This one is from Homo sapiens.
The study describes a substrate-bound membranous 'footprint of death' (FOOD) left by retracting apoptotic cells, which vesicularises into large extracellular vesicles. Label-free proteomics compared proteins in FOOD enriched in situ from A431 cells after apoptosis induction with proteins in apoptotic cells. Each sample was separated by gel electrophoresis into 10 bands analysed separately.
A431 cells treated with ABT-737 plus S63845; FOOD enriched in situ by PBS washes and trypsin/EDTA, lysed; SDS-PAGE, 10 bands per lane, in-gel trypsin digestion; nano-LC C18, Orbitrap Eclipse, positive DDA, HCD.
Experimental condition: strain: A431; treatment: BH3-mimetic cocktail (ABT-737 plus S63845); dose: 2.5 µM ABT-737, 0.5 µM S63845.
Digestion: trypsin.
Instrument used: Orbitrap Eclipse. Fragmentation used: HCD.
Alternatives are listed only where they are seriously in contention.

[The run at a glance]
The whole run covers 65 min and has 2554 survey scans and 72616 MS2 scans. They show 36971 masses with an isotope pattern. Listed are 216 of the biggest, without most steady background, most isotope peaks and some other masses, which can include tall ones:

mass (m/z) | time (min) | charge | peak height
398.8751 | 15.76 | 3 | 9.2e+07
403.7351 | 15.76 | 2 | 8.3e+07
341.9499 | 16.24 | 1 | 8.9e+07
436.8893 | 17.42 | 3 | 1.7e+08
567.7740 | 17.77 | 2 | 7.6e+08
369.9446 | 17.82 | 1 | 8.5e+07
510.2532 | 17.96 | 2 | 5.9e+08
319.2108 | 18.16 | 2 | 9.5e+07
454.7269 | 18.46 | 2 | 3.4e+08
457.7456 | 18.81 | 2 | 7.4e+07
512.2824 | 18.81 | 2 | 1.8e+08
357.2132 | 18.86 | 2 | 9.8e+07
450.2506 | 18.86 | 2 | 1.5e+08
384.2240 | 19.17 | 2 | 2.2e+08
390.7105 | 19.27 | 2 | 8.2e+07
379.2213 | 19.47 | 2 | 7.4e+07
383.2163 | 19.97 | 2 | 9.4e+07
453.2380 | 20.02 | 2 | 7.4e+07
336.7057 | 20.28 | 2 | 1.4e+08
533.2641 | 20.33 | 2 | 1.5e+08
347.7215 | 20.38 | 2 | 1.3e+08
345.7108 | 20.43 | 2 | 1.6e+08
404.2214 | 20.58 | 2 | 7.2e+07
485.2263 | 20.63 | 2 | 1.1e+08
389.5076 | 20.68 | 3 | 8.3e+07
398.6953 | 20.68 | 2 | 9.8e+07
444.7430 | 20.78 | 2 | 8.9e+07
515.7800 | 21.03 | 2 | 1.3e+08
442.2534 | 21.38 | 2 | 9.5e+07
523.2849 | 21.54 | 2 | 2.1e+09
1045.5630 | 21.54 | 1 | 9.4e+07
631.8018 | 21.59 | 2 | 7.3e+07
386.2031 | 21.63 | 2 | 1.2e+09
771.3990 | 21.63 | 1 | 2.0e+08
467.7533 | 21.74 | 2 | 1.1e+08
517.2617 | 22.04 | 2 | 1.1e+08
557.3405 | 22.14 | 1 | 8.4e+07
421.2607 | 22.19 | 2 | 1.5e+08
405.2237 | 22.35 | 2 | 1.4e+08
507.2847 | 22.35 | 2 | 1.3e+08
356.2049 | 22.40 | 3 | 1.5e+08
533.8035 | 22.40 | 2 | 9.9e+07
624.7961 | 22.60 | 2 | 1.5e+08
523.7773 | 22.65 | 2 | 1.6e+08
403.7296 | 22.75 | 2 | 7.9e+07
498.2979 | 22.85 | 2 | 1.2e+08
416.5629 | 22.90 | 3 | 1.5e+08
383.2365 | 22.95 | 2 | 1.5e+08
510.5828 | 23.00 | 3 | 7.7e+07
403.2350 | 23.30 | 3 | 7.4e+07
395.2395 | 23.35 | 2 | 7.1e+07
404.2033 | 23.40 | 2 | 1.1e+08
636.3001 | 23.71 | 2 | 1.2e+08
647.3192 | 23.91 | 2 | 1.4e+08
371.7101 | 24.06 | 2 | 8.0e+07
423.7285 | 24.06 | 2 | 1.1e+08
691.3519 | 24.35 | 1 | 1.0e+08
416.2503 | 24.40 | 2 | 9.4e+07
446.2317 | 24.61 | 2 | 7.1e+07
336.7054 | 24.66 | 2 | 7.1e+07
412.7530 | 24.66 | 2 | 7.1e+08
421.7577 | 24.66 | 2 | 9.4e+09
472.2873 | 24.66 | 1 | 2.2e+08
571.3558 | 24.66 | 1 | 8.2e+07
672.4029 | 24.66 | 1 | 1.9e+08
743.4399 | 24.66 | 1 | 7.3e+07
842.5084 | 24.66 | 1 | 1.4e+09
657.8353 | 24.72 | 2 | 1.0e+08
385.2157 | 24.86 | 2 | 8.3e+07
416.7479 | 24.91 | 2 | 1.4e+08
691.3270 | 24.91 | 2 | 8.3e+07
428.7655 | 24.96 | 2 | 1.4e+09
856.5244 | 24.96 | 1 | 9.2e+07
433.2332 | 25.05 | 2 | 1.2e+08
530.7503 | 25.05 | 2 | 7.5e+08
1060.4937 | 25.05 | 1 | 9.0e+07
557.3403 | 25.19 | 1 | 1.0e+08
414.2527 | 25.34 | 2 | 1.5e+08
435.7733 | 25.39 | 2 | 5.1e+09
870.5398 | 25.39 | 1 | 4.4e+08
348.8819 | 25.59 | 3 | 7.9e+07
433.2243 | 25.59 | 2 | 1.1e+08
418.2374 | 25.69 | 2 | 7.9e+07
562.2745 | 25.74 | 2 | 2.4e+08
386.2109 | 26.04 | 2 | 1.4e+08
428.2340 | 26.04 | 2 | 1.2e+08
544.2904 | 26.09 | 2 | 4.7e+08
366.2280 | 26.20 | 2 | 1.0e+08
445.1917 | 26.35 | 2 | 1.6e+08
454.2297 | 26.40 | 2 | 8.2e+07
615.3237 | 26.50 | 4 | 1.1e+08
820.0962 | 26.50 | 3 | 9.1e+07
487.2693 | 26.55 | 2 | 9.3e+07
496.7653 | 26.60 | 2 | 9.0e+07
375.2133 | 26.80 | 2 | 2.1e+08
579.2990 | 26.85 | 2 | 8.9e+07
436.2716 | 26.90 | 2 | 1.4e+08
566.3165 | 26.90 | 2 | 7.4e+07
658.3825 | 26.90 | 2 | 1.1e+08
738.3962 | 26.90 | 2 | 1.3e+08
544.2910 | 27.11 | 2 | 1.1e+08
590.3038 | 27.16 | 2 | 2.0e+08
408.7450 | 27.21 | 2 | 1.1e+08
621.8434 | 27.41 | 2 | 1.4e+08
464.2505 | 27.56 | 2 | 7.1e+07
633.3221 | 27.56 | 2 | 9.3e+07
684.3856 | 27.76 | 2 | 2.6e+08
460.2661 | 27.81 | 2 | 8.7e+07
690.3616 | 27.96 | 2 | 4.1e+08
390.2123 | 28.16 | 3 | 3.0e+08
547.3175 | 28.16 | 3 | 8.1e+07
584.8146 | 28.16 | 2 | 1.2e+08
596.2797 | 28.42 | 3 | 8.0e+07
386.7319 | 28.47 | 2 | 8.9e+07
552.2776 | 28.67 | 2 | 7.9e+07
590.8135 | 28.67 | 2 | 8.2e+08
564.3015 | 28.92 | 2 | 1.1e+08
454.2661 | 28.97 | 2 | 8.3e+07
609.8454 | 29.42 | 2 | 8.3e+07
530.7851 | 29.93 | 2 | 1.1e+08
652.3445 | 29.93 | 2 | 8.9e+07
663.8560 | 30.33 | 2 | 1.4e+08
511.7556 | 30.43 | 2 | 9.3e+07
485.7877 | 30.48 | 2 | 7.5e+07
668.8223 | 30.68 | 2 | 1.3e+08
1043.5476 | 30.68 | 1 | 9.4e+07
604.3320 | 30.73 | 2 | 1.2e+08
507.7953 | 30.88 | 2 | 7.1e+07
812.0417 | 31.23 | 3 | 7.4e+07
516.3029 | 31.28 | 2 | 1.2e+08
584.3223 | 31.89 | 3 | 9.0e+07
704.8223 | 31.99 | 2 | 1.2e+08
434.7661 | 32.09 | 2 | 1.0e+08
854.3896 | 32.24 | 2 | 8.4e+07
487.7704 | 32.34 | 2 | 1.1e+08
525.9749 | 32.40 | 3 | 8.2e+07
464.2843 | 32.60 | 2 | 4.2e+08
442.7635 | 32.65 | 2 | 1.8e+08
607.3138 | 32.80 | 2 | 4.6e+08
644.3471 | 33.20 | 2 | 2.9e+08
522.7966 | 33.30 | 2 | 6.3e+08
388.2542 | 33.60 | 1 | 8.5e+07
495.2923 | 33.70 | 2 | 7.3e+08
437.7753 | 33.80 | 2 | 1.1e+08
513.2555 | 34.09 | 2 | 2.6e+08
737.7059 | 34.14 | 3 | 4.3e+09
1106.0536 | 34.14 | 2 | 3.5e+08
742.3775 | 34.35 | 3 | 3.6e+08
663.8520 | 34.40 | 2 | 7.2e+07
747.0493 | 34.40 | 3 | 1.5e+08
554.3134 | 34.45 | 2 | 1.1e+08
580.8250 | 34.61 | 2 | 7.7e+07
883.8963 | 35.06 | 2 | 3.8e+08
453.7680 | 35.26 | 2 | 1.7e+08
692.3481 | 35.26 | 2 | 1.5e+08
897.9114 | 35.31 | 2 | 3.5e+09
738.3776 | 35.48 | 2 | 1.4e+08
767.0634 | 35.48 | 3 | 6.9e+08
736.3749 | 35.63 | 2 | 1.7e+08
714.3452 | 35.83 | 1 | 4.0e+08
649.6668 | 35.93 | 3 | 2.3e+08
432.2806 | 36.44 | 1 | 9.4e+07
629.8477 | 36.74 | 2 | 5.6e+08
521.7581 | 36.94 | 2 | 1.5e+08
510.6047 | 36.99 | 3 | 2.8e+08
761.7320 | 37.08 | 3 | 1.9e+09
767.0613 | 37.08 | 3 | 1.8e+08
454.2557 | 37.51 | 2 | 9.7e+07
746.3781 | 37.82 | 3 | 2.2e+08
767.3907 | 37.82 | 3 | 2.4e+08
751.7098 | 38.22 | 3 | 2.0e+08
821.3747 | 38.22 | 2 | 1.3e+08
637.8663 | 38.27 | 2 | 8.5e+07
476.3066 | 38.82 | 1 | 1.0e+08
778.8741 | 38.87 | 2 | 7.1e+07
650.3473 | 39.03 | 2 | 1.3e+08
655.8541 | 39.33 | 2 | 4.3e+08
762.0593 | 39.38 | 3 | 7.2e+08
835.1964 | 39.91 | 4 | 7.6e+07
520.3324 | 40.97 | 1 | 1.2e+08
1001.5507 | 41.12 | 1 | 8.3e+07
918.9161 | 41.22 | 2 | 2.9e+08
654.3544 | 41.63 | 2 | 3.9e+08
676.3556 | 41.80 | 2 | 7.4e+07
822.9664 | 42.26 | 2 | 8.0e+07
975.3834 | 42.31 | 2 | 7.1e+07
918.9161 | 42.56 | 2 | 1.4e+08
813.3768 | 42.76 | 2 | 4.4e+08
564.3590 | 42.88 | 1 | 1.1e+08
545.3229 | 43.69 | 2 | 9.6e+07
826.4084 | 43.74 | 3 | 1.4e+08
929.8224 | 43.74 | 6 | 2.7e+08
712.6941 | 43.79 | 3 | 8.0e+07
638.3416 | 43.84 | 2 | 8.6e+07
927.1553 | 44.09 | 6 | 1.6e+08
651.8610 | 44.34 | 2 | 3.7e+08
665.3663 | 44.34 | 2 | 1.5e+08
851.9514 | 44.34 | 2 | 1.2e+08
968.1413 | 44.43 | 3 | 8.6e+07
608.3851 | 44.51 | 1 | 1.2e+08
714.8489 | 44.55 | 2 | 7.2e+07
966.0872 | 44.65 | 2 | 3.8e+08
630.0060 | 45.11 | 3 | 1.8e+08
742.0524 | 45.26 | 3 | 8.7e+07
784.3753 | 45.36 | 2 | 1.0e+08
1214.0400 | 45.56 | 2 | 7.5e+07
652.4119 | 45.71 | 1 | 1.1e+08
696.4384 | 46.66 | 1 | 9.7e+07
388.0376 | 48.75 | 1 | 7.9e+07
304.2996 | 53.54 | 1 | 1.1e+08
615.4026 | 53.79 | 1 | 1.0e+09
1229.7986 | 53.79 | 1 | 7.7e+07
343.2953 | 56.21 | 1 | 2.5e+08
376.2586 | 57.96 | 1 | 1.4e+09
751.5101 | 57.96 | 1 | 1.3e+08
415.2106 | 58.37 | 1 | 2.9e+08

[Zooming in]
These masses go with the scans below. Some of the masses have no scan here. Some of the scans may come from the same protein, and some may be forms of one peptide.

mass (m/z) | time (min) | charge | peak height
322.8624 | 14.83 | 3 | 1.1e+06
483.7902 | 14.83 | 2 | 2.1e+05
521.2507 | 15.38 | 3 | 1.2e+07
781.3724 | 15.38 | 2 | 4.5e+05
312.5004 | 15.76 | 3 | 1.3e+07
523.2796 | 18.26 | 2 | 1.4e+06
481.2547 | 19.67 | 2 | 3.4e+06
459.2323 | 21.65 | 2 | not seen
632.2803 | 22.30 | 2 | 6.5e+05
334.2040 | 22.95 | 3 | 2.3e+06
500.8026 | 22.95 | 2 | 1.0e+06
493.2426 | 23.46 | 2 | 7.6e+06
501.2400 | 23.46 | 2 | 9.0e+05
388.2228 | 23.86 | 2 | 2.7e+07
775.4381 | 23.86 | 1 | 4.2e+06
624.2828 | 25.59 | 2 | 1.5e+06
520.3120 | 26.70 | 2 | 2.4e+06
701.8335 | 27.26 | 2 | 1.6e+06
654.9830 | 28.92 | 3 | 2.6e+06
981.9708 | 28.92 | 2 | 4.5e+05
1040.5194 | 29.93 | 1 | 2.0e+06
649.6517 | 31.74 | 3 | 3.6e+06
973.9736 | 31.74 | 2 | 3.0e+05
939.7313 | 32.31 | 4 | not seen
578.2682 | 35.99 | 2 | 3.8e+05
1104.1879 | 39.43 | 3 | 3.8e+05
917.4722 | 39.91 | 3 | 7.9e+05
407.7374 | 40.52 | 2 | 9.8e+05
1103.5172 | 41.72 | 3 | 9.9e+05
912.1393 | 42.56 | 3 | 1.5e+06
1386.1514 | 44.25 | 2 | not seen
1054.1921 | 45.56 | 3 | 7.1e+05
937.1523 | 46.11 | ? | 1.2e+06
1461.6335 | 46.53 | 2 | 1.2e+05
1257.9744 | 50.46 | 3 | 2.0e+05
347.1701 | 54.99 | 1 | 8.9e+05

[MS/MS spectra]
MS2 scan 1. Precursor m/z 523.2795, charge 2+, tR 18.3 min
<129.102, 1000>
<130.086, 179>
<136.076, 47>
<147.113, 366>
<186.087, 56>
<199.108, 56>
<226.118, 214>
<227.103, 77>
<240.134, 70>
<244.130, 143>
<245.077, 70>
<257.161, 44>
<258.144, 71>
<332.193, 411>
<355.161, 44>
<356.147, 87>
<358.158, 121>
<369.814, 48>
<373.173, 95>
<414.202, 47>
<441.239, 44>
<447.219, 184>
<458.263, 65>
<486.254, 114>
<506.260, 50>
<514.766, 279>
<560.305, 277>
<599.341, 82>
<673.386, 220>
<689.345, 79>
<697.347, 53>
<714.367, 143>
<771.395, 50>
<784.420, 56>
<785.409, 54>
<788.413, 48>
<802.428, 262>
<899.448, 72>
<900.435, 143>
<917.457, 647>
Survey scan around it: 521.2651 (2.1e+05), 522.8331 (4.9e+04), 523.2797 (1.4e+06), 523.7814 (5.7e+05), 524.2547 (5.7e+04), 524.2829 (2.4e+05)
Rank 1: KDEILDGQK, probability 99%
From: Activating signal cointegrator 1 (TRIP4, Q15650)
Explained peaks: 129.102 y1-H2O | 130.086 y1-NH3 | 147.113 y1 | 186.087 internal-GQ | 226.118 b2-H2O | 227.103 b2-NH3 | 244.130 b2 | 245.077 internal-DE | 257.161 y2-H2O | 258.144 y2-NH3 | 332.193 y3 | 355.161 b3-H2O | 356.147 b3-NH3 | 358.158 internal-DEI | 373.173 b3 | 447.219 y4 | 458.263 a4 | 486.254 b4 | 514.766 prec-NH3²⁺ | 560.305 y5 | 599.341 b5 | 673.386 y6 | 697.347 b6-NH3 | 714.367 b6 | 771.395 b7 | 784.420 y7-H2O | 785.409 y7-NH3 | 802.428 y7 | 899.448 b8 | 900.435 y8-NH3 | 917.457 y8

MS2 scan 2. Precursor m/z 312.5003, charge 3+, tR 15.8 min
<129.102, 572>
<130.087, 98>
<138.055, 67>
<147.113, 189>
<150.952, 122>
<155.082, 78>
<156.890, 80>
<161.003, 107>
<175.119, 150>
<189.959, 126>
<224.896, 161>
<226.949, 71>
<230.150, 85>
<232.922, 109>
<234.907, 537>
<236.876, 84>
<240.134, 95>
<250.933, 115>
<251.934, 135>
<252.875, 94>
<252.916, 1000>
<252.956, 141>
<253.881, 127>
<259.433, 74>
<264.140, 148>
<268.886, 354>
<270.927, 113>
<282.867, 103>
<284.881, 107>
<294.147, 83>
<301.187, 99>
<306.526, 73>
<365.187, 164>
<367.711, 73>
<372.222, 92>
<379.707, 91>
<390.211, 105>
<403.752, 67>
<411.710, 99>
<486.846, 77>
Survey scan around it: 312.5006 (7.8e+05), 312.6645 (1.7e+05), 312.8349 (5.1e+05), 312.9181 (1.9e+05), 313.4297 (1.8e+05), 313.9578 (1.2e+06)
Rank 1: LKEEAAM[Oxidation]K, probability 90%
From: Protein FAM162A (FAM162A, Q96A26)
Explained peaks: 129.102 y1-H2O | 130.087 y1-NH3 | 147.113 y1 | 230.150 y2-CH4SO | 294.147 y2 | 301.187 y3-CH4SO | 365.187 y3 | 372.222 y4-CH4SO | 379.707 y7-CH4SO²⁺ | 411.710 y7²⁺

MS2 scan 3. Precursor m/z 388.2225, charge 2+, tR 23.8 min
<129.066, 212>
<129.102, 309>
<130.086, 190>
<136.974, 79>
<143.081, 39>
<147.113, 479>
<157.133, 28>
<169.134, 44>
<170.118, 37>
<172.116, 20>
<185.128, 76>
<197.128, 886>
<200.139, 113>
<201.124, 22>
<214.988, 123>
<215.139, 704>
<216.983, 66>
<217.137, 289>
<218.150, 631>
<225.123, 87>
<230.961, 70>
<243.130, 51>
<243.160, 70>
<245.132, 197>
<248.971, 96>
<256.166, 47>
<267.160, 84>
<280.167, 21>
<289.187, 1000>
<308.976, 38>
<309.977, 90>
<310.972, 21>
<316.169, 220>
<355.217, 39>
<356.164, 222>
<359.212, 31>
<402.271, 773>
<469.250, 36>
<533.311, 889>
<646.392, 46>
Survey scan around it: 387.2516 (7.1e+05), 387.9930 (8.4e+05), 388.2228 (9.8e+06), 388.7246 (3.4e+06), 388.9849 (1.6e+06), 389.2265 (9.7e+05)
Rank 1: EIMLAAK, probability 99%
From: Cytochrome c oxidase subunit 5B, mitochondrial (COX5B, P10606)
Explained peaks: 129.102 y1-H2O | 130.086 y1-NH3 | 143.081 internal-AA | 147.113 y1 | 157.133 internal-LA-CO | 185.128 internal-LA | 200.139 y2-H2O | 201.124 y2-NH3 | 215.139 a2 | 217.137 internal-IM-CO | 218.150 y2 | 225.123 b2-H2O | 245.132 internal-IM | 256.166 internal-LAA | 267.160 y5²⁺ | 289.187 y3 | 316.169 internal-MLA | 356.164 b3-H2O | 402.271 y4 | 469.250 b4-H2O | 533.311 y5 | 646.392 y6

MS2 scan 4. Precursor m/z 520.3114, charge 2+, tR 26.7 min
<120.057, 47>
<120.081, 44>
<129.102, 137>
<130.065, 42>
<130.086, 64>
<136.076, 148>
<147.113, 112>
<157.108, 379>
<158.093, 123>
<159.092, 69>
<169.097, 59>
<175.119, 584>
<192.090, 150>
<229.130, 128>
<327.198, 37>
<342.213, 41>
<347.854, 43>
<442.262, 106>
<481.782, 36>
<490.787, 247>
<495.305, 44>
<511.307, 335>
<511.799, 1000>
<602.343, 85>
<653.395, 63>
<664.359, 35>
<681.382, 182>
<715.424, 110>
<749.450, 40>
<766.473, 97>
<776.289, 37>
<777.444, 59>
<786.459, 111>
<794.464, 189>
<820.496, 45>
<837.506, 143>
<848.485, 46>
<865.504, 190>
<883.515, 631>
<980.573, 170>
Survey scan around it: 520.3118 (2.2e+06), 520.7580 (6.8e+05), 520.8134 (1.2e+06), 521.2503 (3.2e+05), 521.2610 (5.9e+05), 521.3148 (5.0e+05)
Rank 1: RPALGWLAR, probability 99%
From: Zinc finger protein-like 1 (ZFPL1, O95159)
Explained peaks: 157.108 y1-H2O | 158.093 y1-NH3 | 159.092 imm. W | 169.097 internal-PA | 175.119 y1 | 229.130 y2-NH3 | 342.213 y3-NH3 | 442.262 y8²⁺ | 495.305 b5 | 511.307 prec-H2O²⁺ | 511.799 prec-NH3²⁺ | 602.343 y5 | 664.359 b6-NH3 | 681.382 b6 | 715.424 y6 | 766.473 a7 | 777.444 b7-NH3 | 786.459 y7 | 794.464 b7 | 837.506 a8 | 848.485 b8-NH3 | 865.504 b8 | 883.515 y8

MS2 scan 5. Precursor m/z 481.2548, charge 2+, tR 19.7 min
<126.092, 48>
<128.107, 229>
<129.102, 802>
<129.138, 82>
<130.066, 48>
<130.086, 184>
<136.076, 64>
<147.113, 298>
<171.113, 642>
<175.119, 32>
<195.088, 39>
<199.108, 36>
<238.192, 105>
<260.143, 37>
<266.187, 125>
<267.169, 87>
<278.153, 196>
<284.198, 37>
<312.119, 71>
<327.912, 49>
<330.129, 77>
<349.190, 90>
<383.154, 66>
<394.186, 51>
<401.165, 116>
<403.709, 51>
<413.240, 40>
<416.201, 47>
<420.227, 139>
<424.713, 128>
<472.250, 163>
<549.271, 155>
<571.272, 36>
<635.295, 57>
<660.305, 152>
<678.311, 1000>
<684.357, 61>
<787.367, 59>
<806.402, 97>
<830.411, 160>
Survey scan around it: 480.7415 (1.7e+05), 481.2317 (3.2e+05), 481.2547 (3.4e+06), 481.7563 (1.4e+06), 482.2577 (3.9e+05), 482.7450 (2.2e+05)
Rank 1: [Acetyl]-LKEEAAMK, probability 90%
From: Protein FAM162A (FAM162A, Q96A26)
Explained peaks: 128.107 a1 | 129.102 y1-H2O | 130.086 y1-NH3 | 147.113 y1 | 260.143 y2-H2O | 266.187 b2-H2O | 267.169 b2-NH3 | 278.153 y2 | 284.198 b2 | 312.119 internal-EEA-H2O | 330.129 internal-EEA | 349.190 y3 | 401.165 internal-EEAA | 403.709 y7²⁺ | 413.240 b3 | 420.227 y4 | 472.250 prec-H2O²⁺ | 549.271 y5 | 660.305 y6-H2O | 678.311 y6 | 684.357 b6 | 806.402 y7

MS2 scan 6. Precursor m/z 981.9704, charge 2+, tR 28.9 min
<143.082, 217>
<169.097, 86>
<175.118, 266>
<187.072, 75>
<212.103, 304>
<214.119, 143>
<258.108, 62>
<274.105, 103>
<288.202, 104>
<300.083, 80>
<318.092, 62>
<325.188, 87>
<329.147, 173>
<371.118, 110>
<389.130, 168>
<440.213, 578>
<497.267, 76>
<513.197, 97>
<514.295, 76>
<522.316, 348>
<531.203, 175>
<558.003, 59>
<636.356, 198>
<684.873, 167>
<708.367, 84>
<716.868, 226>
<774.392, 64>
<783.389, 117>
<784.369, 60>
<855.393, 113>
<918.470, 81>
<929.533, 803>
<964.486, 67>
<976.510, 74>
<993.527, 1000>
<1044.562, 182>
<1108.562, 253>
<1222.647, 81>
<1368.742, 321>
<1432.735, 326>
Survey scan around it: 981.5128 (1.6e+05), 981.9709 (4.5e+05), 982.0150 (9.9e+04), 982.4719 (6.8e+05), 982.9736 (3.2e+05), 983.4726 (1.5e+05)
Rank 1: AAADSDPNLDPLM[Oxidation]NPHIR, probability 99%
From: Zinc finger protein-like 1 (ZFPL1, O95159)
Explained peaks: 143.082 b2 | 175.118 y1 | 187.072 internal-AD | 212.103 internal-PN | 214.119 b3 | 258.108 internal-AAD | 274.105 internal-ADS | 288.202 y2 | 300.083 internal-DSD-H2O | 318.092 internal-DSD | 325.188 internal-PNL | 329.147 b4 | 389.130 internal-ADSD | 440.213 internal-DPNL | 513.197 b6-H2O | 522.316 y4 | 531.203 b6 | 636.356 y5 | 684.873 y12-CH4SO²⁺ | 708.367 y12-NH3²⁺ | 716.868 y12²⁺ | 774.392 y13²⁺ | 783.389 y6 | 855.393 b9 | 929.533 y8-CH4SO | 976.510 y8-NH3 | 993.527 y8 | 1044.562 y9-CH4SO | 1108.562 y9 | 1368.742 y12-CH4SO | 1432.735 y12

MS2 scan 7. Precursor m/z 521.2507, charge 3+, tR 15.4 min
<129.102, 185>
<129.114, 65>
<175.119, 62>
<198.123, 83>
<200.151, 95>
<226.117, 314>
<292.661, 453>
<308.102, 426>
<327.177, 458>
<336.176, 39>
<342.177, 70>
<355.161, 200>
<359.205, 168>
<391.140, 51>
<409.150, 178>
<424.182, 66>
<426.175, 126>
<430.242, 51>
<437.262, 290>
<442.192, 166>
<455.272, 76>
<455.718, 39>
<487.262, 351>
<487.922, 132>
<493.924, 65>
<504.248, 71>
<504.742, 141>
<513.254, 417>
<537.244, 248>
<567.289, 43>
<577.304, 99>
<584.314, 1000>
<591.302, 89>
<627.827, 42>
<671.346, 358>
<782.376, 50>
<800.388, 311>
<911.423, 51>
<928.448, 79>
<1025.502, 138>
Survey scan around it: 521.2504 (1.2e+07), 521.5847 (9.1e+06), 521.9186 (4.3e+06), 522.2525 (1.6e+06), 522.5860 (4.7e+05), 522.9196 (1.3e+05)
Rank 1: FC[Carbamidomethyl]TKPQESPGAPSR, probability 99%
From: Protein FAM162A (FAM162A, Q96A26)
Explained peaks: 129.114 imm. R | 175.119 y1 | 198.123 internal-PQ-CO | 226.117 internal-PQ | 292.661 y6²⁺ | 336.176 y7²⁺ | 342.177 y3-NH3 | 355.161 internal-PQE | 359.205 y3 | 391.140 b3-H2O | 409.150 b3 | 430.242 y4 | 442.192 internal-PQES | 455.718 y9-H2O²⁺ | 487.262 y5 | 504.248 y10-H2O²⁺ | 504.742 y10-NH3²⁺ | 513.254 y10²⁺ | 537.244 b4 | 567.289 y6-NH3 | 577.304 y11²⁺ | 584.314 y6 | 627.827 y12²⁺ | 671.346 y7 | 782.376 y8-H2O | 800.388 y8 | 911.423 y9-NH3 | 928.448 y9 | 1025.502 y10

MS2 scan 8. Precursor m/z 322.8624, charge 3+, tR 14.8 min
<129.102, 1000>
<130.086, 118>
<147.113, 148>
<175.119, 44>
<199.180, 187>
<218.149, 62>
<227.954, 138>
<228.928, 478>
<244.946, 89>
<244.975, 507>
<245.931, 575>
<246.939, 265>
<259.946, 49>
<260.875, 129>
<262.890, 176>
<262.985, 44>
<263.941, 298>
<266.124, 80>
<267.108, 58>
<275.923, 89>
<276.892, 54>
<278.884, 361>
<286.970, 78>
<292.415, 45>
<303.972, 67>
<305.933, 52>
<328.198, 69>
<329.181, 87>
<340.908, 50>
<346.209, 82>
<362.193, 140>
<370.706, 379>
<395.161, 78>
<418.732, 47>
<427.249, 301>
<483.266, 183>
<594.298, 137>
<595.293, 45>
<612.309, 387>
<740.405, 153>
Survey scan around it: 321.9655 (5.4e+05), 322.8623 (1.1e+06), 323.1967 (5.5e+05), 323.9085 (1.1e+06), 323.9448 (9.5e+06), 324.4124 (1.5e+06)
Rank 1: LLKEHQAK, probability 99%
From: Biogenesis of lysosome-related organelles complex 1 subunit 1 (BLOC1S1, P78537)
Explained peaks: 129.102 y1-H2O | 130.086 y1-NH3 | 147.113 y1 | 199.180 a2 | 218.149 y2 | 328.198 y3-H2O | 329.181 y3-NH3 | 346.209 y3 | 362.193 y6-NH3²⁺ | 370.706 y6²⁺ | 418.732 y7-NH3²⁺ | 427.249 y7²⁺ | 483.266 y4 | 594.298 y5-H2O | 612.309 y5 | 740.405 y6

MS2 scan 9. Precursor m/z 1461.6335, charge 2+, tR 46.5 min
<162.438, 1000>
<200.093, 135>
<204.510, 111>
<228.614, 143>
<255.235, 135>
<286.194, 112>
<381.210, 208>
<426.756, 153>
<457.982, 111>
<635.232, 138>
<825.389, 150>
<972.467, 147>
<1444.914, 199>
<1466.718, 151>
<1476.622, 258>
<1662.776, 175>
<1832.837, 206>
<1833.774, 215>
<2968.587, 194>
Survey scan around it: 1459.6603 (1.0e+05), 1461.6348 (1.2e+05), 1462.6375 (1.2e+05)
Rank 1: STDYANFYQGLWDC[Carbamidomethyl]TGAFSDELSFK, probability 60%; else something unlisted, probability 40%
From: Src kinase-associated phosphoprotein 2 (SKAP2, O75563), if the peptide is right
Explained peaks: 381.210 y3 | 635.232 b6-NH3 | 825.389 y7 | 972.467 y8 | 1476.622 y13 | 1832.837 y16

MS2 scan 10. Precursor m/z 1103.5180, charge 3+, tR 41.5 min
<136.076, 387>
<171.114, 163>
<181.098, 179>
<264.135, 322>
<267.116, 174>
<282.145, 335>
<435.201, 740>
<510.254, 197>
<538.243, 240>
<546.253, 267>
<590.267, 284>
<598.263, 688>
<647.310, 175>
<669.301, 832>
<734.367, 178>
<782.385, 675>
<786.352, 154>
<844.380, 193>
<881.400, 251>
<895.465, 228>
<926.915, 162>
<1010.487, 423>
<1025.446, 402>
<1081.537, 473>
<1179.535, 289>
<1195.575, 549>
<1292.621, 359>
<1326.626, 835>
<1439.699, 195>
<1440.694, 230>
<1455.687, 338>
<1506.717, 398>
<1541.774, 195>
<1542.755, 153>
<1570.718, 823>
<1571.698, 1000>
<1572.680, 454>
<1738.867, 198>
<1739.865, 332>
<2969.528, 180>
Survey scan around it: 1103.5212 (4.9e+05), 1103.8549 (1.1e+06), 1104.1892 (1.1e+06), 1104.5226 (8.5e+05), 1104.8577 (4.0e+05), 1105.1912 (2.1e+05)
Rank 1: YMSRPVM[Oxidation]SGPGLYDPTTIMNADILAYC[Carbamidomethyl]QK, probability 98%
From: Protein cornichon homolog 1 (CNIH1, O95406)
Explained peaks: 136.076 imm. Y | 171.114 internal-GL | 267.116 a2 | 435.201 y3 | 538.243 b4 | 546.253 internal-PGLYD | 590.267 b11²⁺ | 598.263 y4 | 669.301 y5 | 734.367 b6 | 782.385 y6 | 881.400 b7 | 895.465 y7 | 926.915 b17-NH3²⁺ | 1010.487 y8 | 1025.446 b9 | 1081.537 y9 | 1179.535 b11 | 1195.575 y10 | 1292.621 b12 | 1326.626 y11 | 1439.699 y12 | 1440.694 y12 iso1 | 1455.687 b13 | 1570.718 b14 | 1738.867 y15 | 1739.865 y15 iso1

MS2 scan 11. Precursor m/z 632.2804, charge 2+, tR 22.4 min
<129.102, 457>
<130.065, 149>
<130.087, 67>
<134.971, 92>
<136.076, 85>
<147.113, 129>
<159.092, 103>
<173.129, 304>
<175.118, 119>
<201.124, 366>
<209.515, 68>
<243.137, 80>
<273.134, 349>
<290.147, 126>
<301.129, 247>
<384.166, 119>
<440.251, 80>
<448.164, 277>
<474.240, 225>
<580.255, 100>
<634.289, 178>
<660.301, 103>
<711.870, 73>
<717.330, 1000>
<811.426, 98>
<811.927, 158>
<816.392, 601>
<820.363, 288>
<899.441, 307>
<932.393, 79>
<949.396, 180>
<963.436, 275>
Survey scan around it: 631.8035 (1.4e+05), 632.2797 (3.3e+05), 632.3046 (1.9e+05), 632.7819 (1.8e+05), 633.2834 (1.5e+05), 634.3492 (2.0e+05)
Rank 1: NWM[Oxidation]VGGEGGAGGR, probability 99%
From: Ubiquinol-cytochrome-c reductase complex assembly factor 3 (UQCC3, Q6UW78)
Explained peaks: 159.092 imm. W | 175.118 y1 | 273.134 a2 | 301.129 b2 | 384.166 b3-CH4SO | 448.164 b3 | 474.240 y6 | 660.301 y8 | 717.330 y9 | 816.392 y10 | 963.436 y11

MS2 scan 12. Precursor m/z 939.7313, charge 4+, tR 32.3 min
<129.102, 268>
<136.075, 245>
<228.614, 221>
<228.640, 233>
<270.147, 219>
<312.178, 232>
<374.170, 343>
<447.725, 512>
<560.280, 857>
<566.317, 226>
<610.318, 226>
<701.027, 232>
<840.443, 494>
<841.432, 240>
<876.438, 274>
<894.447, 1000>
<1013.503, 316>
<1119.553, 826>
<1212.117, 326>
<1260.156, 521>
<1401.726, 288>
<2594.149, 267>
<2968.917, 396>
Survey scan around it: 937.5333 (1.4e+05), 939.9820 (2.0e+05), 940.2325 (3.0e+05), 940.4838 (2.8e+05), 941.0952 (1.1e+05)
Rank 1: IRWWIEENGGNGNISVDDLIALLDLAEHASSAFK with an M+2 precursor, probability 55%; else something unlisted, probability 45%
From: Sterile alpha motif domain-containing protein 9 (SAMD9, Q5K651), if the peptide is right
Explained peaks: 129.102 y1-H2O | 228.640 b3²⁺ | 270.147 y5²⁺ | 610.318 y6 | 876.438 y8 | 1013.503 b7 | 1401.726 y13

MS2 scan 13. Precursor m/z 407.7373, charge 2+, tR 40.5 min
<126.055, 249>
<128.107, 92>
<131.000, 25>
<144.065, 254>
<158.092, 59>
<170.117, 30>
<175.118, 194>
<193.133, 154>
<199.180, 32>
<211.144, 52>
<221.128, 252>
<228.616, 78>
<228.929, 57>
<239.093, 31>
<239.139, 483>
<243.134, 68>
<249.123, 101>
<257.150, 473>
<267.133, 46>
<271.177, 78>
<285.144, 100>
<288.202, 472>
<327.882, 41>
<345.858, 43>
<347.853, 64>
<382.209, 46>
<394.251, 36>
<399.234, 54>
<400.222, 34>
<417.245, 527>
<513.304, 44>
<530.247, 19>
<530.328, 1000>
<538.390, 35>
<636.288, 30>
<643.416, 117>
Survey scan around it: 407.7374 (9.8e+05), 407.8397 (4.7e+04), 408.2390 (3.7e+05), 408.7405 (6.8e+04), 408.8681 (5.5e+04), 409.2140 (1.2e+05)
Rank 1: no confident match

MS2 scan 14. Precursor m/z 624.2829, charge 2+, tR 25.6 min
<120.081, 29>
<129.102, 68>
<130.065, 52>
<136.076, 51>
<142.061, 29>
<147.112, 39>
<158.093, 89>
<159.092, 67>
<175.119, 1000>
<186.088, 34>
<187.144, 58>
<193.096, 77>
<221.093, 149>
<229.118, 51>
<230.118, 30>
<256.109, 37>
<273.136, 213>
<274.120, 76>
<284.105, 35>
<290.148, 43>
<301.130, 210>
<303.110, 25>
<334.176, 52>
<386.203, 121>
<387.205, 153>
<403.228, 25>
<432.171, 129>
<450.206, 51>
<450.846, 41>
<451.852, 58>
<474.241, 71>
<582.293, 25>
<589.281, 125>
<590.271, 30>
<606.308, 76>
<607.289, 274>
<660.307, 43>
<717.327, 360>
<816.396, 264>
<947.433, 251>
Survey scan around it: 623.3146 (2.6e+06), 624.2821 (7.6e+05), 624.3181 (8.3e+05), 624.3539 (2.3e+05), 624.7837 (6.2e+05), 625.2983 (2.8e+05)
Relative to scan 11, the neutral mass is about 15.99 Da lighter. The peaks in common include scan 11's b2, y1, y6, y8, y9 and y10. Moved by the same mass: that scan's b3 to 432.171, y11 to 947.433.
Rank 1: NWMVGGEGGAGGR, probability 99%
From: Ubiquinol-cytochrome-c reductase complex assembly factor 3 (UQCC3, Q6UW78)
Explained peaks: 158.093 y1-NH3 | 159.092 imm. W | 175.119 y1 | 186.088 internal-GGA | 273.136 a2 | 284.105 b2-NH3 | 301.130 b2 | 432.171 b3 | 474.241 y6 | 660.307 y8 | 717.327 y9 | 816.396 y10 | 947.433 y11

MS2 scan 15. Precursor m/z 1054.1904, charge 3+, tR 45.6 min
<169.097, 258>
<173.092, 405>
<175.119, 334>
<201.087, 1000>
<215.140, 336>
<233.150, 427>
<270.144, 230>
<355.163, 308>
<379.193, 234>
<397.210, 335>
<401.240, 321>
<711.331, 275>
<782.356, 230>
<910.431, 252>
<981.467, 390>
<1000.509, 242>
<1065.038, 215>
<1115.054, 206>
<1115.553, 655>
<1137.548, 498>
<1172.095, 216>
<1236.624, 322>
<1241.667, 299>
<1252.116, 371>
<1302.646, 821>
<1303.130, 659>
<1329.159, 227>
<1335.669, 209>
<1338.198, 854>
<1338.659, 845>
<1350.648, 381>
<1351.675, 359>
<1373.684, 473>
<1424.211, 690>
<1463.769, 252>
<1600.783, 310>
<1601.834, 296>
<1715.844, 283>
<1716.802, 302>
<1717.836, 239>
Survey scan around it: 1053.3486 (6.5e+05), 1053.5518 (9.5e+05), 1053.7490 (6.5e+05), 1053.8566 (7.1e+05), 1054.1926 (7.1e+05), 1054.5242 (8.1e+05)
Rank 1: EAITAATC[Carbamidomethyl]LTEALVDHLN[Deamidated]VGVAQAYMNQR, probability 45%; else something unlisted, probability 55%
From: Biogenesis of lysosome-related organelles complex 1 subunit 1 (BLOC1S1, P78537), if the peptide is right
Explained peaks: 173.092 a2 | 175.119 y1 | 201.087 b2 | 215.140 internal-IT | 397.210 b4-H2O | 711.331 y5 | 782.356 y6 | 910.431 y7 | 981.467 y8 | 1000.509 y18²⁺ | 1065.038 y19²⁺ | 1115.553 y20²⁺ | 1137.548 y10 | 1172.095 y21²⁺ | 1236.624 y11 | 1252.116 y22²⁺ | 1302.646 y23²⁺ | 1329.159 y24-H2O²⁺ | 1351.675 y12 | 1373.684 y25²⁺ | 1424.211 y26²⁺ | 1716.802 y15

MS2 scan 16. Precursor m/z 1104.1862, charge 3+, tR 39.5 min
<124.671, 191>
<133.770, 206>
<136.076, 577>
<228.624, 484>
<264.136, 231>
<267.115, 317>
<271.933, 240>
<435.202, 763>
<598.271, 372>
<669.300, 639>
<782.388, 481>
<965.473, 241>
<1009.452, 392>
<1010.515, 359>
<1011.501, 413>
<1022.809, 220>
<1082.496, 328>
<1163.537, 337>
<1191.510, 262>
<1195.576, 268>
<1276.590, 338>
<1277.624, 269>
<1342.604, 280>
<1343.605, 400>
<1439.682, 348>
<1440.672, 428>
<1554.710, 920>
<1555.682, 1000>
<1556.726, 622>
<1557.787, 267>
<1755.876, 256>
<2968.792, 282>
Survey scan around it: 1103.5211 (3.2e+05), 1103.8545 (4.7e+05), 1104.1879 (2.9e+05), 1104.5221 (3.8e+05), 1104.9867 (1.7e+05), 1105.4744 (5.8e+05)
Rank 1: YMSRPVMSGPGLYDPTTIM[Oxidation]NADILAYC[Carbamidomethyl]QK with an M+2 precursor, probability 90%
From: Protein cornichon homolog 1 (CNIH1, O95406)
Explained peaks: 136.076 imm. Y | 267.115 a2 | 435.202 y3 | 598.271 y4 | 669.300 y5 | 782.388 y6 | 1009.452 b9 | 1010.515 y8 | 1163.537 b11 | 1195.576 y10 | 1342.604 y11 | 1343.605 y11 iso1 | 1439.682 b13 | 1554.710 b14 | 1556.726 y13

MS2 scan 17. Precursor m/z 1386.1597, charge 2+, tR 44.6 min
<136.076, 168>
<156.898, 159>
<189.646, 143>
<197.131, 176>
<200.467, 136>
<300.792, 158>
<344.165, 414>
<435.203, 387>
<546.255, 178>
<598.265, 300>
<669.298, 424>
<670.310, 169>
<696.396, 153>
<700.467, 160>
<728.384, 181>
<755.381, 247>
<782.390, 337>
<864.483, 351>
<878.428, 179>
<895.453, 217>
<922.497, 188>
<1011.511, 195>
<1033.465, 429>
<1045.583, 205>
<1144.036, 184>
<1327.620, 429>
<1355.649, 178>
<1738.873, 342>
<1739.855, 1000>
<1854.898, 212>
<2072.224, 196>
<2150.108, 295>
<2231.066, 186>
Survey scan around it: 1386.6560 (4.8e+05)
Against scan 10, the neutral mass is about 537.23 Da lighter. The peaks in common include scan 10's y3, y4, y5, y6, y7 and y15. Moved by the same mass: that scan's b7 to 344.165 (b3 here), b12 to 755.381 (b8 here).
Rank 1: PVM[Oxidation]SGPGLYDPTTIMNADILAYC[Carbamidomethyl]QK, probability 90%
From: Protein cornichon homolog 1 (CNIH1, O95406)
Explained peaks: 136.076 imm. Y | 197.131 b2 | 344.165 b3 | 435.203 y3 | 546.255 internal-PGLYD | 598.265 y4 | 669.298 y5 | 755.381 b8 | 782.390 y6 | 878.428 y7-NH3 | 895.453 y7 | 1033.465 b10 | 1738.873 y15

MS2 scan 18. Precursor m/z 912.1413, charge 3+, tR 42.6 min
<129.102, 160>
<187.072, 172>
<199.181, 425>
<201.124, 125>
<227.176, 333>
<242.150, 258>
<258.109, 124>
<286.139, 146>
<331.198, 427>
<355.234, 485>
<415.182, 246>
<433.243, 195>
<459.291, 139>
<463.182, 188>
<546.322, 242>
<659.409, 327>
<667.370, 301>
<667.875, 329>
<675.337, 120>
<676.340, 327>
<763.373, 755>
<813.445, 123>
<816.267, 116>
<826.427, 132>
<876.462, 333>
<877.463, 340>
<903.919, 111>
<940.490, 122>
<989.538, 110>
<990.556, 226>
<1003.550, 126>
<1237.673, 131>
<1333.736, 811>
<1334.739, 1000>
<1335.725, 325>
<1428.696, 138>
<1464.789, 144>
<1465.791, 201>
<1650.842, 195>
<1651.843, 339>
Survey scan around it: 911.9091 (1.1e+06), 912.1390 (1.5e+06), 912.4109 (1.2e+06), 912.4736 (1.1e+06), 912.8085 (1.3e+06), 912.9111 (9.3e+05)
Rank 1: ILQMAEGIDIGEMPSYDLVLSKPSK, probability 90%
From: NF-kappa-B-repressing factor (NKRF, O15226)
Explained peaks: 129.102 y1-H2O | 199.181 a2 | 227.176 b2 | 258.109 internal-AEG | 286.139 internal-GID | 331.198 y3 | 355.234 b3 | 415.182 internal-EGID | 459.291 y4 | 463.182 internal-PSYD | 546.322 y5 | 659.409 y6 | 667.370 y12²⁺ | 667.875 y12²⁺ iso1 | 675.337 internal-PSYDLV | 1333.736 y12 | 1334.739 y12 iso1 | 1464.789 y13 | 1465.791 y13 iso1 | 1650.842 y15 | 1651.843 y15 iso1

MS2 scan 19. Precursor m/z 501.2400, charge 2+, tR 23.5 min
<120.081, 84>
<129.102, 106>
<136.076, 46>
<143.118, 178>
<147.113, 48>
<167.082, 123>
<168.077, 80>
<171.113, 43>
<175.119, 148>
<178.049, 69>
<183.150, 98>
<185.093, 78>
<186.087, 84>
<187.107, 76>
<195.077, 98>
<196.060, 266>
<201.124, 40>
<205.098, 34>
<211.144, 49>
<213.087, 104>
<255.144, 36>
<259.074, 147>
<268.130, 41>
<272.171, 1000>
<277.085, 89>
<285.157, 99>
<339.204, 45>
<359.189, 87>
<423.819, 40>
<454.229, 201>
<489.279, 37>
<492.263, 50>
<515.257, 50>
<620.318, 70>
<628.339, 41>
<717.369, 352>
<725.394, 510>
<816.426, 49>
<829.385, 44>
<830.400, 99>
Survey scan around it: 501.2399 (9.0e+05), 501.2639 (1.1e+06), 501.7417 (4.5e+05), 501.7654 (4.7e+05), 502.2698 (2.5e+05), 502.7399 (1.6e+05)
Rank 1: EM[Oxidation]PLQDPR, probability 99%
From: Ubiquinol-cytochrome-c reductase complex assembly factor 3 (UQCC3, Q6UW78)
Explained peaks: 175.119 y1 | 183.150 internal-PL-CO | 211.144 internal-PL | 213.087 b2-CH4SO | 255.144 y2-NH3 | 259.074 b2-H2O | 272.171 y2 | 277.085 b2 | 339.204 internal-PLQ | 454.229 internal-PLQD | 515.257 y4 | 628.339 y5 | 725.394 y6
Another precursor seems to contribute: QGVPMNSLR (2+, m/z 501.26): 186.087 b2 | 285.157 b3 | 489.279 y4 | 620.318 y5 | 717.369 y6

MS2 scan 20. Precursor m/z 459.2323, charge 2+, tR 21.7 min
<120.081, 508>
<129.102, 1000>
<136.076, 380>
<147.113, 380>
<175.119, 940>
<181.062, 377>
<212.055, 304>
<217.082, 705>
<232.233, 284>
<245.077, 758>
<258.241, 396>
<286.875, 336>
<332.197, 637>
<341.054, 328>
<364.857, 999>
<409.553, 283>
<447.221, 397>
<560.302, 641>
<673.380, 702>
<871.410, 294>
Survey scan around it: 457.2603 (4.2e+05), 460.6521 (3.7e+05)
Against scan 1, the neutral mass is about 128.09 Da lighter. Shared peaks include that scan's y1, y3, y4, y5 and y6. Moved by the same mass: that scan's b3 to 245.077 (b2 here).
Rank 1: DEILDGQK, probability 99%
From: Activating signal cointegrator 1 (TRIP4, Q15650)
Explained peaks: 129.102 y1-H2O | 147.113 y1 | 217.082 a2 | 245.077 b2 | 332.197 y3 | 447.221 y4 | 560.302 y5 | 673.380 y6

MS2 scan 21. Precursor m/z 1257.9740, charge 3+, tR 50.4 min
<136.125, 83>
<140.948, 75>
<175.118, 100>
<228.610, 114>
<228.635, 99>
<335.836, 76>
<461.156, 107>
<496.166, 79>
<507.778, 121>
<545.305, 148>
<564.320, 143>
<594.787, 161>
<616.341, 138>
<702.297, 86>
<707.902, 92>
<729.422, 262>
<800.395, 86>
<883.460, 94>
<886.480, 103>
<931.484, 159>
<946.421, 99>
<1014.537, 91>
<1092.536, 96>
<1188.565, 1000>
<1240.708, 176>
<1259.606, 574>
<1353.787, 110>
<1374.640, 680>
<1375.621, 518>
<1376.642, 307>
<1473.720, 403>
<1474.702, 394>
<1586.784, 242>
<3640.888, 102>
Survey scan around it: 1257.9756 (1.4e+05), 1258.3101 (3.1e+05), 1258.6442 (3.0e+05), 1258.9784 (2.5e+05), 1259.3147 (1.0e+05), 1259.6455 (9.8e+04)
Rank 1: QLKEDLSSIILLSEEDLQMLVDAPC[Carbamidomethyl]SDLAQELR, probability 90%
From: DNA fragmentation factor subunit alpha (DFFA, O00273)
Explained peaks: 175.118 y1 | 507.778 b9²⁺ | 545.305 y4 | 564.320 b10²⁺ | 594.787 y10²⁺ | 616.341 y5 | 729.422 y6 | 883.460 b8-H2O | 931.484 y8 | 1014.537 b9 | 1188.565 y10 | 1240.708 b11 | 1259.606 y11 | 1353.787 b12 | 1374.640 y12 | 1473.720 y13 | 1586.784 y14

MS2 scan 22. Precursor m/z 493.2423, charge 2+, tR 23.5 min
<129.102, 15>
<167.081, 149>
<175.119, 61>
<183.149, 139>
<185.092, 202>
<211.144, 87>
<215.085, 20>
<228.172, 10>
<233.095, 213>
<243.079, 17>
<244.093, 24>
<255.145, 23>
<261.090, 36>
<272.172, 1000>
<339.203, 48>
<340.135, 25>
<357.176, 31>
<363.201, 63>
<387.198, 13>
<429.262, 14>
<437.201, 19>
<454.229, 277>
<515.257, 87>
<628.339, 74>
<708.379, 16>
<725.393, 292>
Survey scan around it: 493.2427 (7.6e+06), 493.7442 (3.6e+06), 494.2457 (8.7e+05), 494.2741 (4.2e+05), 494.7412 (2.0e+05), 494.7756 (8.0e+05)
Compared with scan 19, this peptide measures about 16.00 Da lighter. The peaks in common include that scan's y1, y2, y4, y5 and y6. Moved by the same mass: that scan's b2 to 261.090.
Rank 1: EMPLQDPR, probability 99%
From: Ubiquinol-cytochrome-c reductase complex assembly factor 3 (UQCC3, Q6UW78)
Explained peaks: 175.119 y1 | 183.149 internal-PL-CO | 211.144 internal-PL | 233.095 a2 | 243.079 b2-H2O | 244.093 internal-QD | 255.145 y2-NH3 | 261.090 b2 | 272.172 y2 | 339.203 internal-PLQ | 340.135 b3-H2O | 357.176 internal-LQD | 363.201 y6²⁺ | 387.198 y3 | 454.229 internal-PLQD | 515.257 y4 | 628.339 y5 | 725.393 y6

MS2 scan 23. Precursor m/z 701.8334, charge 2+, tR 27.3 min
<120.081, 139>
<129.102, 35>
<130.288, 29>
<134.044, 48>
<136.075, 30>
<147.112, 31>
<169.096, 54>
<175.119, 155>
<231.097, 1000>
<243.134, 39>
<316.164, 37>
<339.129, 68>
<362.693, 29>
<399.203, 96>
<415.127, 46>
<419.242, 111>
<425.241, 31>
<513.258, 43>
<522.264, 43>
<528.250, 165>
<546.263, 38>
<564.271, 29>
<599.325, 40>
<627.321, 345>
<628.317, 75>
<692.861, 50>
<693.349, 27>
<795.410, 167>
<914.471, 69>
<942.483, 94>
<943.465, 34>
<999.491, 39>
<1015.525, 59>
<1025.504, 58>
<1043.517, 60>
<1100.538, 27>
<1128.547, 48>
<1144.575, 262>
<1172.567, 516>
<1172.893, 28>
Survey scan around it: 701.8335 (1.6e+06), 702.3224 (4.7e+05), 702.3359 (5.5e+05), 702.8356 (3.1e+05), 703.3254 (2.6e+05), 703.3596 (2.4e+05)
Rank 1: NRQEVPAFTEPD, probability 99%
From: Activating signal cointegrator 1 (TRIP4, Q15650)
Explained peaks: 120.081 imm. F | 134.044 y1 | 169.096 internal-PA | 231.097 y2 | 316.164 internal-PAF | 362.693 b6²⁺ | 399.203 b3 | 513.258 b9-H2O²⁺ | 522.264 b9²⁺ | 528.250 b4 | 599.325 a5 | 627.321 b5 | 795.410 b7 | 942.483 b8 | 1015.525 a9 | 1025.504 b9-H2O | 1043.517 b9 | 1144.575 a10 | 1172.567 b10

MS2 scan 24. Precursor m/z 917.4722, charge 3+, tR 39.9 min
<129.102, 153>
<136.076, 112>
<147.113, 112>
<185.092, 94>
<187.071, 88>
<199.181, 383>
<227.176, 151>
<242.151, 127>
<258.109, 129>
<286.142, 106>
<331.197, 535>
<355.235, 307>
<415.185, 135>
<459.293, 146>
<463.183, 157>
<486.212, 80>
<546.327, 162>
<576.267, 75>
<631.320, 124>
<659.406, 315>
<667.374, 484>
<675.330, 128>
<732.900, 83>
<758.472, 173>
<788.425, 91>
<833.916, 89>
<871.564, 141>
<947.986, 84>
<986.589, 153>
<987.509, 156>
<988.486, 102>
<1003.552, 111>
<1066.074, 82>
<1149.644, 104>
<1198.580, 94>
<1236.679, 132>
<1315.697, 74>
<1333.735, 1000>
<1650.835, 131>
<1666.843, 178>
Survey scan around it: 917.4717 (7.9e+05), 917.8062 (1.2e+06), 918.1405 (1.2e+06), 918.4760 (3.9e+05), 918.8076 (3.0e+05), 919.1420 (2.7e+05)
Against scan 18, this peptide measures about 15.99 Da heavier. Recurring here: scan 18's b2, b3, y3, y4, y5, y6, y12 and y12²⁺. Shifted by that mass: that scan's y15 to 1666.843.
Rank 1: ILQMAEGIDIGEM[Oxidation]PSYDLVLSKPSK, probability 85%; else ILQM[Oxidation]AEGIDIGEMPSYDLVLSKPSK, probability 15%
The doubt is over which residue is modified.
From: NF-kappa-B-repressing factor (NKRF, O15226)
Explained peaks, taking the likeliest candidate: 129.102 y1-H2O | 136.076 imm. Y | 147.113 y1 | 185.092 internal-PS | 187.071 internal-EG | 199.181 a2 | 227.176 b2 | 242.151 internal-LQ | 258.109 internal-AEG | 286.142 internal-GID | 331.197 y3 | 355.235 b3 | 415.185 internal-EGID | 459.293 y4 | 463.183 internal-PSYD | 546.327 y5 | 576.267 internal-PSYDL | 659.406 y6 | 667.374 y12²⁺ | 758.472 y7 | 833.916 y15²⁺ | 871.564 y8 | 947.986 y17²⁺ | 986.589 y9 | 1149.644 y10 | 1198.580 y22²⁺ | 1236.679 y11 | 1333.735 y12 | 1666.843 y15

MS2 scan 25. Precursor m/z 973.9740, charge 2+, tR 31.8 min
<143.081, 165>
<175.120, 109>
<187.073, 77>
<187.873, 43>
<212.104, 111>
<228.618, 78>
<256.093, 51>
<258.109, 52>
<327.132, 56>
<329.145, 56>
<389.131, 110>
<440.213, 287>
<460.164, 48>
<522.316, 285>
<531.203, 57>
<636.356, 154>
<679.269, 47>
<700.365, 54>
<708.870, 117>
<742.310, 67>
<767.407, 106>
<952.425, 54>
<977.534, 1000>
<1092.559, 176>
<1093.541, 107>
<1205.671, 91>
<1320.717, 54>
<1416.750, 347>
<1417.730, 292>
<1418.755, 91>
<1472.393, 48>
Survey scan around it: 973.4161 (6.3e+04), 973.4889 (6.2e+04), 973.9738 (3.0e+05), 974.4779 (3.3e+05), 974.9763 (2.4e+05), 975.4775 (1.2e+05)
Relative to scan 6, the neutral mass is about 15.99 Da lighter. The peaks in common include scan 6's b2, b4, b6, y1, y4 and y5. Moved by the same mass, divided by the ion's charge: scan 6's y6 to 767.407, y8 to 977.534, y9 to 1092.559, y12 to 1416.750, y12²⁺ to 708.870.
Rank 1: AAADSDPNLDPLMNPHIR, probability 99%
From: Zinc finger protein-like 1 (ZFPL1, O95159)
Explained peaks: 143.081 b2 | 175.120 y1 | 187.073 internal-AD | 212.104 internal-PN | 258.109 internal-AAD | 327.132 internal-DPN | 329.145 b4 | 389.131 internal-ADSD | 440.213 internal-DPNL | 522.316 y4 | 531.203 b6 | 636.356 y5 | 700.365 y12-NH3²⁺ | 708.870 y12²⁺ | 742.310 b8 | 767.407 y6 | 977.534 y8 | 1092.559 y9 | 1416.750 y12

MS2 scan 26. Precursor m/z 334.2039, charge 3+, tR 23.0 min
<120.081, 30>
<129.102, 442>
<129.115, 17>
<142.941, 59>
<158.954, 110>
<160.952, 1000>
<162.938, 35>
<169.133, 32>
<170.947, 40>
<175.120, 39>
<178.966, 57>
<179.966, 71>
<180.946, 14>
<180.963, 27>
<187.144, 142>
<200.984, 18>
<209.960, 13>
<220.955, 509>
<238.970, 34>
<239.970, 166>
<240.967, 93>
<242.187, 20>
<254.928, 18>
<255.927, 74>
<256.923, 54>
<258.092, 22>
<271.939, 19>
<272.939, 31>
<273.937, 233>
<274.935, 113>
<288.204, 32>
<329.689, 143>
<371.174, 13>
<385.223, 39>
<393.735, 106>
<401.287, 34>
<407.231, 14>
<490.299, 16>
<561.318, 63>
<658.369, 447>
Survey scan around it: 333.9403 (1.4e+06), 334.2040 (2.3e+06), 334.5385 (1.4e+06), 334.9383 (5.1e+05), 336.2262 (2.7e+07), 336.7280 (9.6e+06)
Rank 1: TLKPC[Carbamidomethyl]LLR, probability 99%
From: DNA fragmentation factor subunit alpha (DFFA, O00273)
Explained peaks: 129.115 imm. R | 175.120 y1 | 187.144 a2 | 288.204 y2 | 329.689 y5²⁺ | 371.174 internal-PC[Carbamidomethyl]L | 385.223 y6-NH3²⁺ | 393.735 y6²⁺ | 401.287 y3 | 561.318 y4 | 658.369 y5

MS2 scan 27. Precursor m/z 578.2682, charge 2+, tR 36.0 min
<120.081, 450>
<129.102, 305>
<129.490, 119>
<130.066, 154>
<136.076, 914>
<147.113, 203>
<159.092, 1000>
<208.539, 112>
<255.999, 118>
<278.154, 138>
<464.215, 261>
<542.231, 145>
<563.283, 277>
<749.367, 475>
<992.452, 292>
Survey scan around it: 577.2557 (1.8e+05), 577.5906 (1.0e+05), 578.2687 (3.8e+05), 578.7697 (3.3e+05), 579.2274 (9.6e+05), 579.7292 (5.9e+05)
Rank 1: YGWWVGEMK, probability 99%
From: Src kinase-associated phosphoprotein 2 (SKAP2, O75563)
Explained peaks: 129.102 y1-H2O | 136.076 imm. Y | 147.113 y1 | 159.092 imm. W | 278.154 y2 | 464.215 y4 | 563.283 y5 | 749.367 y6 | 992.452 y8

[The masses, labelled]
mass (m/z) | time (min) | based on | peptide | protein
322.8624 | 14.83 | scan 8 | LLKEHQAK | BLOC1S1
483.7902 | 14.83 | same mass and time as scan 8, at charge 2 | LLKEHQAK | BLOC1S1
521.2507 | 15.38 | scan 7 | FC[Carbamidomethyl]TKPQESPGAPSR | FAM162A
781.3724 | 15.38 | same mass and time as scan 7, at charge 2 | FC[Carbamidomethyl]TKPQESPGAPSR | FAM162A
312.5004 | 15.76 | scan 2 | LKEEAAM[Oxidation]K | FAM162A
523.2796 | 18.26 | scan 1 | KDEILDGQK | TRIP4
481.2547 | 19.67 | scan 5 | [Acetyl]-LKEEAAMK | FAM162A
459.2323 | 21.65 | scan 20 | DEILDGQK | TRIP4
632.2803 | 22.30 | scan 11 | NWM[Oxidation]VGGEGGAGGR | UQCC3
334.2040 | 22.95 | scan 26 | TLKPC[Carbamidomethyl]LLR | DFFA
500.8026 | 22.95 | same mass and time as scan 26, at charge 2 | TLKPC[Carbamidomethyl]LLR | DFFA
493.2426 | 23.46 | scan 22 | EMPLQDPR | UQCC3
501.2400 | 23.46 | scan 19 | EM[Oxidation]PLQDPR | UQCC3
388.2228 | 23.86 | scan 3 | EIMLAAK | COX5B
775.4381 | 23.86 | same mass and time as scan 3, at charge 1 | EIMLAAK | COX5B
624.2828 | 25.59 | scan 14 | NWMVGGEGGAGGR | UQCC3
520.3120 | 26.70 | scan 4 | RPALGWLAR | ZFPL1
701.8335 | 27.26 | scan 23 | NRQEVPAFTEPD | TRIP4
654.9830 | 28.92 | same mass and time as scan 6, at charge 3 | AAADSDPNLDPLM[Oxidation]NPHIR | ZFPL1
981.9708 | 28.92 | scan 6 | AAADSDPNLDPLM[Oxidation]NPHIR | ZFPL1
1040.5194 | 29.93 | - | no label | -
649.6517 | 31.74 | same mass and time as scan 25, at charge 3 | AAADSDPNLDPLMNPHIR | ZFPL1
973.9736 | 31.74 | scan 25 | AAADSDPNLDPLMNPHIR | ZFPL1
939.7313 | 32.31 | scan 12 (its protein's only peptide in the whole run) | IRWWIEENGGNGNISVDDLIALLDLAEHASSAFK with an M+2 precursor (uncertain) | SAMD9, if the peptide is right (rests on one peptide)
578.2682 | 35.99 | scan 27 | YGWWVGEMK | SKAP2
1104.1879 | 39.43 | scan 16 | YMSRPVMSGPGLYDPTTIM[Oxidation]NADILAYC[Carbamidomethyl]QK with an M+2 precursor | CNIH1
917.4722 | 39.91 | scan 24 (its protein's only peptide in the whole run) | ILQMAEGIDIGEM[Oxidation]PSYDLVLSKPSK (site uncertain) | NKRF (rests on one peptide)
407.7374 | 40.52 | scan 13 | no label | -
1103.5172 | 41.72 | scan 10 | YMSRPVM[Oxidation]SGPGLYDPTTIMNADILAYC[Carbamidomethyl]QK | CNIH1
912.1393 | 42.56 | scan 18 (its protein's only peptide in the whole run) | ILQMAEGIDIGEMPSYDLVLSKPSK | NKRF (rests on one peptide)
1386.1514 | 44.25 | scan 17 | PVM[Oxidation]SGPGLYDPTTIMNADILAYC[Carbamidomethyl]QK | CNIH1
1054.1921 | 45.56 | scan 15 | EAITAATC[Carbamidomethyl]LTEALVDHLN[Deamidated]VGVAQAYMNQR (only a guess) | BLOC1S1, if the peptide is right
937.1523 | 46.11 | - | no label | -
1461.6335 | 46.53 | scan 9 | STDYANFYQGLWDC[Carbamidomethyl]TGAFSDELSFK (uncertain) | SKAP2, if the peptide is right
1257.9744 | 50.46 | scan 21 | QLKEDLSSIILLSEEDLQMLVDAPC[Carbamidomethyl]SDLAQELR | DFFA
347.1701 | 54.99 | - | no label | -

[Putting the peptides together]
- Scans 1, 20 and 23: 3 peptides of Activating signal cointegrator 1 (TRIP4, Q15650). These scans cover residues 89-97 and 111-122 of its 581 residues.
- Scans 2, 5 and 7: 2 peptides of Protein FAM162A (FAM162A, Q96A26). These scans cover residues 40-53 and 143-150 of its 154 residues.
- Scans 4, 6 and 25: 2 peptides of Zinc finger protein-like 1 (ZFPL1, O95159). These scans cover residues 238-246 and 289-306 of its 310 residues.
- Scans 10, 16 and 17: 2 peptides of Protein cornichon homolog 1 (CNIH1, O95406). These scans cover residues 89-117 of its 144 residues.
- Scans 11, 14, 19 and 22: 2 peptides of Ubiquinol-cytochrome-c reductase complex assembly factor 3 (UQCC3, Q6UW78). These scans cover residues 41-48 and 79-91 of its 93 residues.
- Scans 21 and 26: 2 peptides of DNA fragmentation factor subunit alpha (DFFA, O00273). These scans cover residues 17-24 and 130-162 of its 331 residues.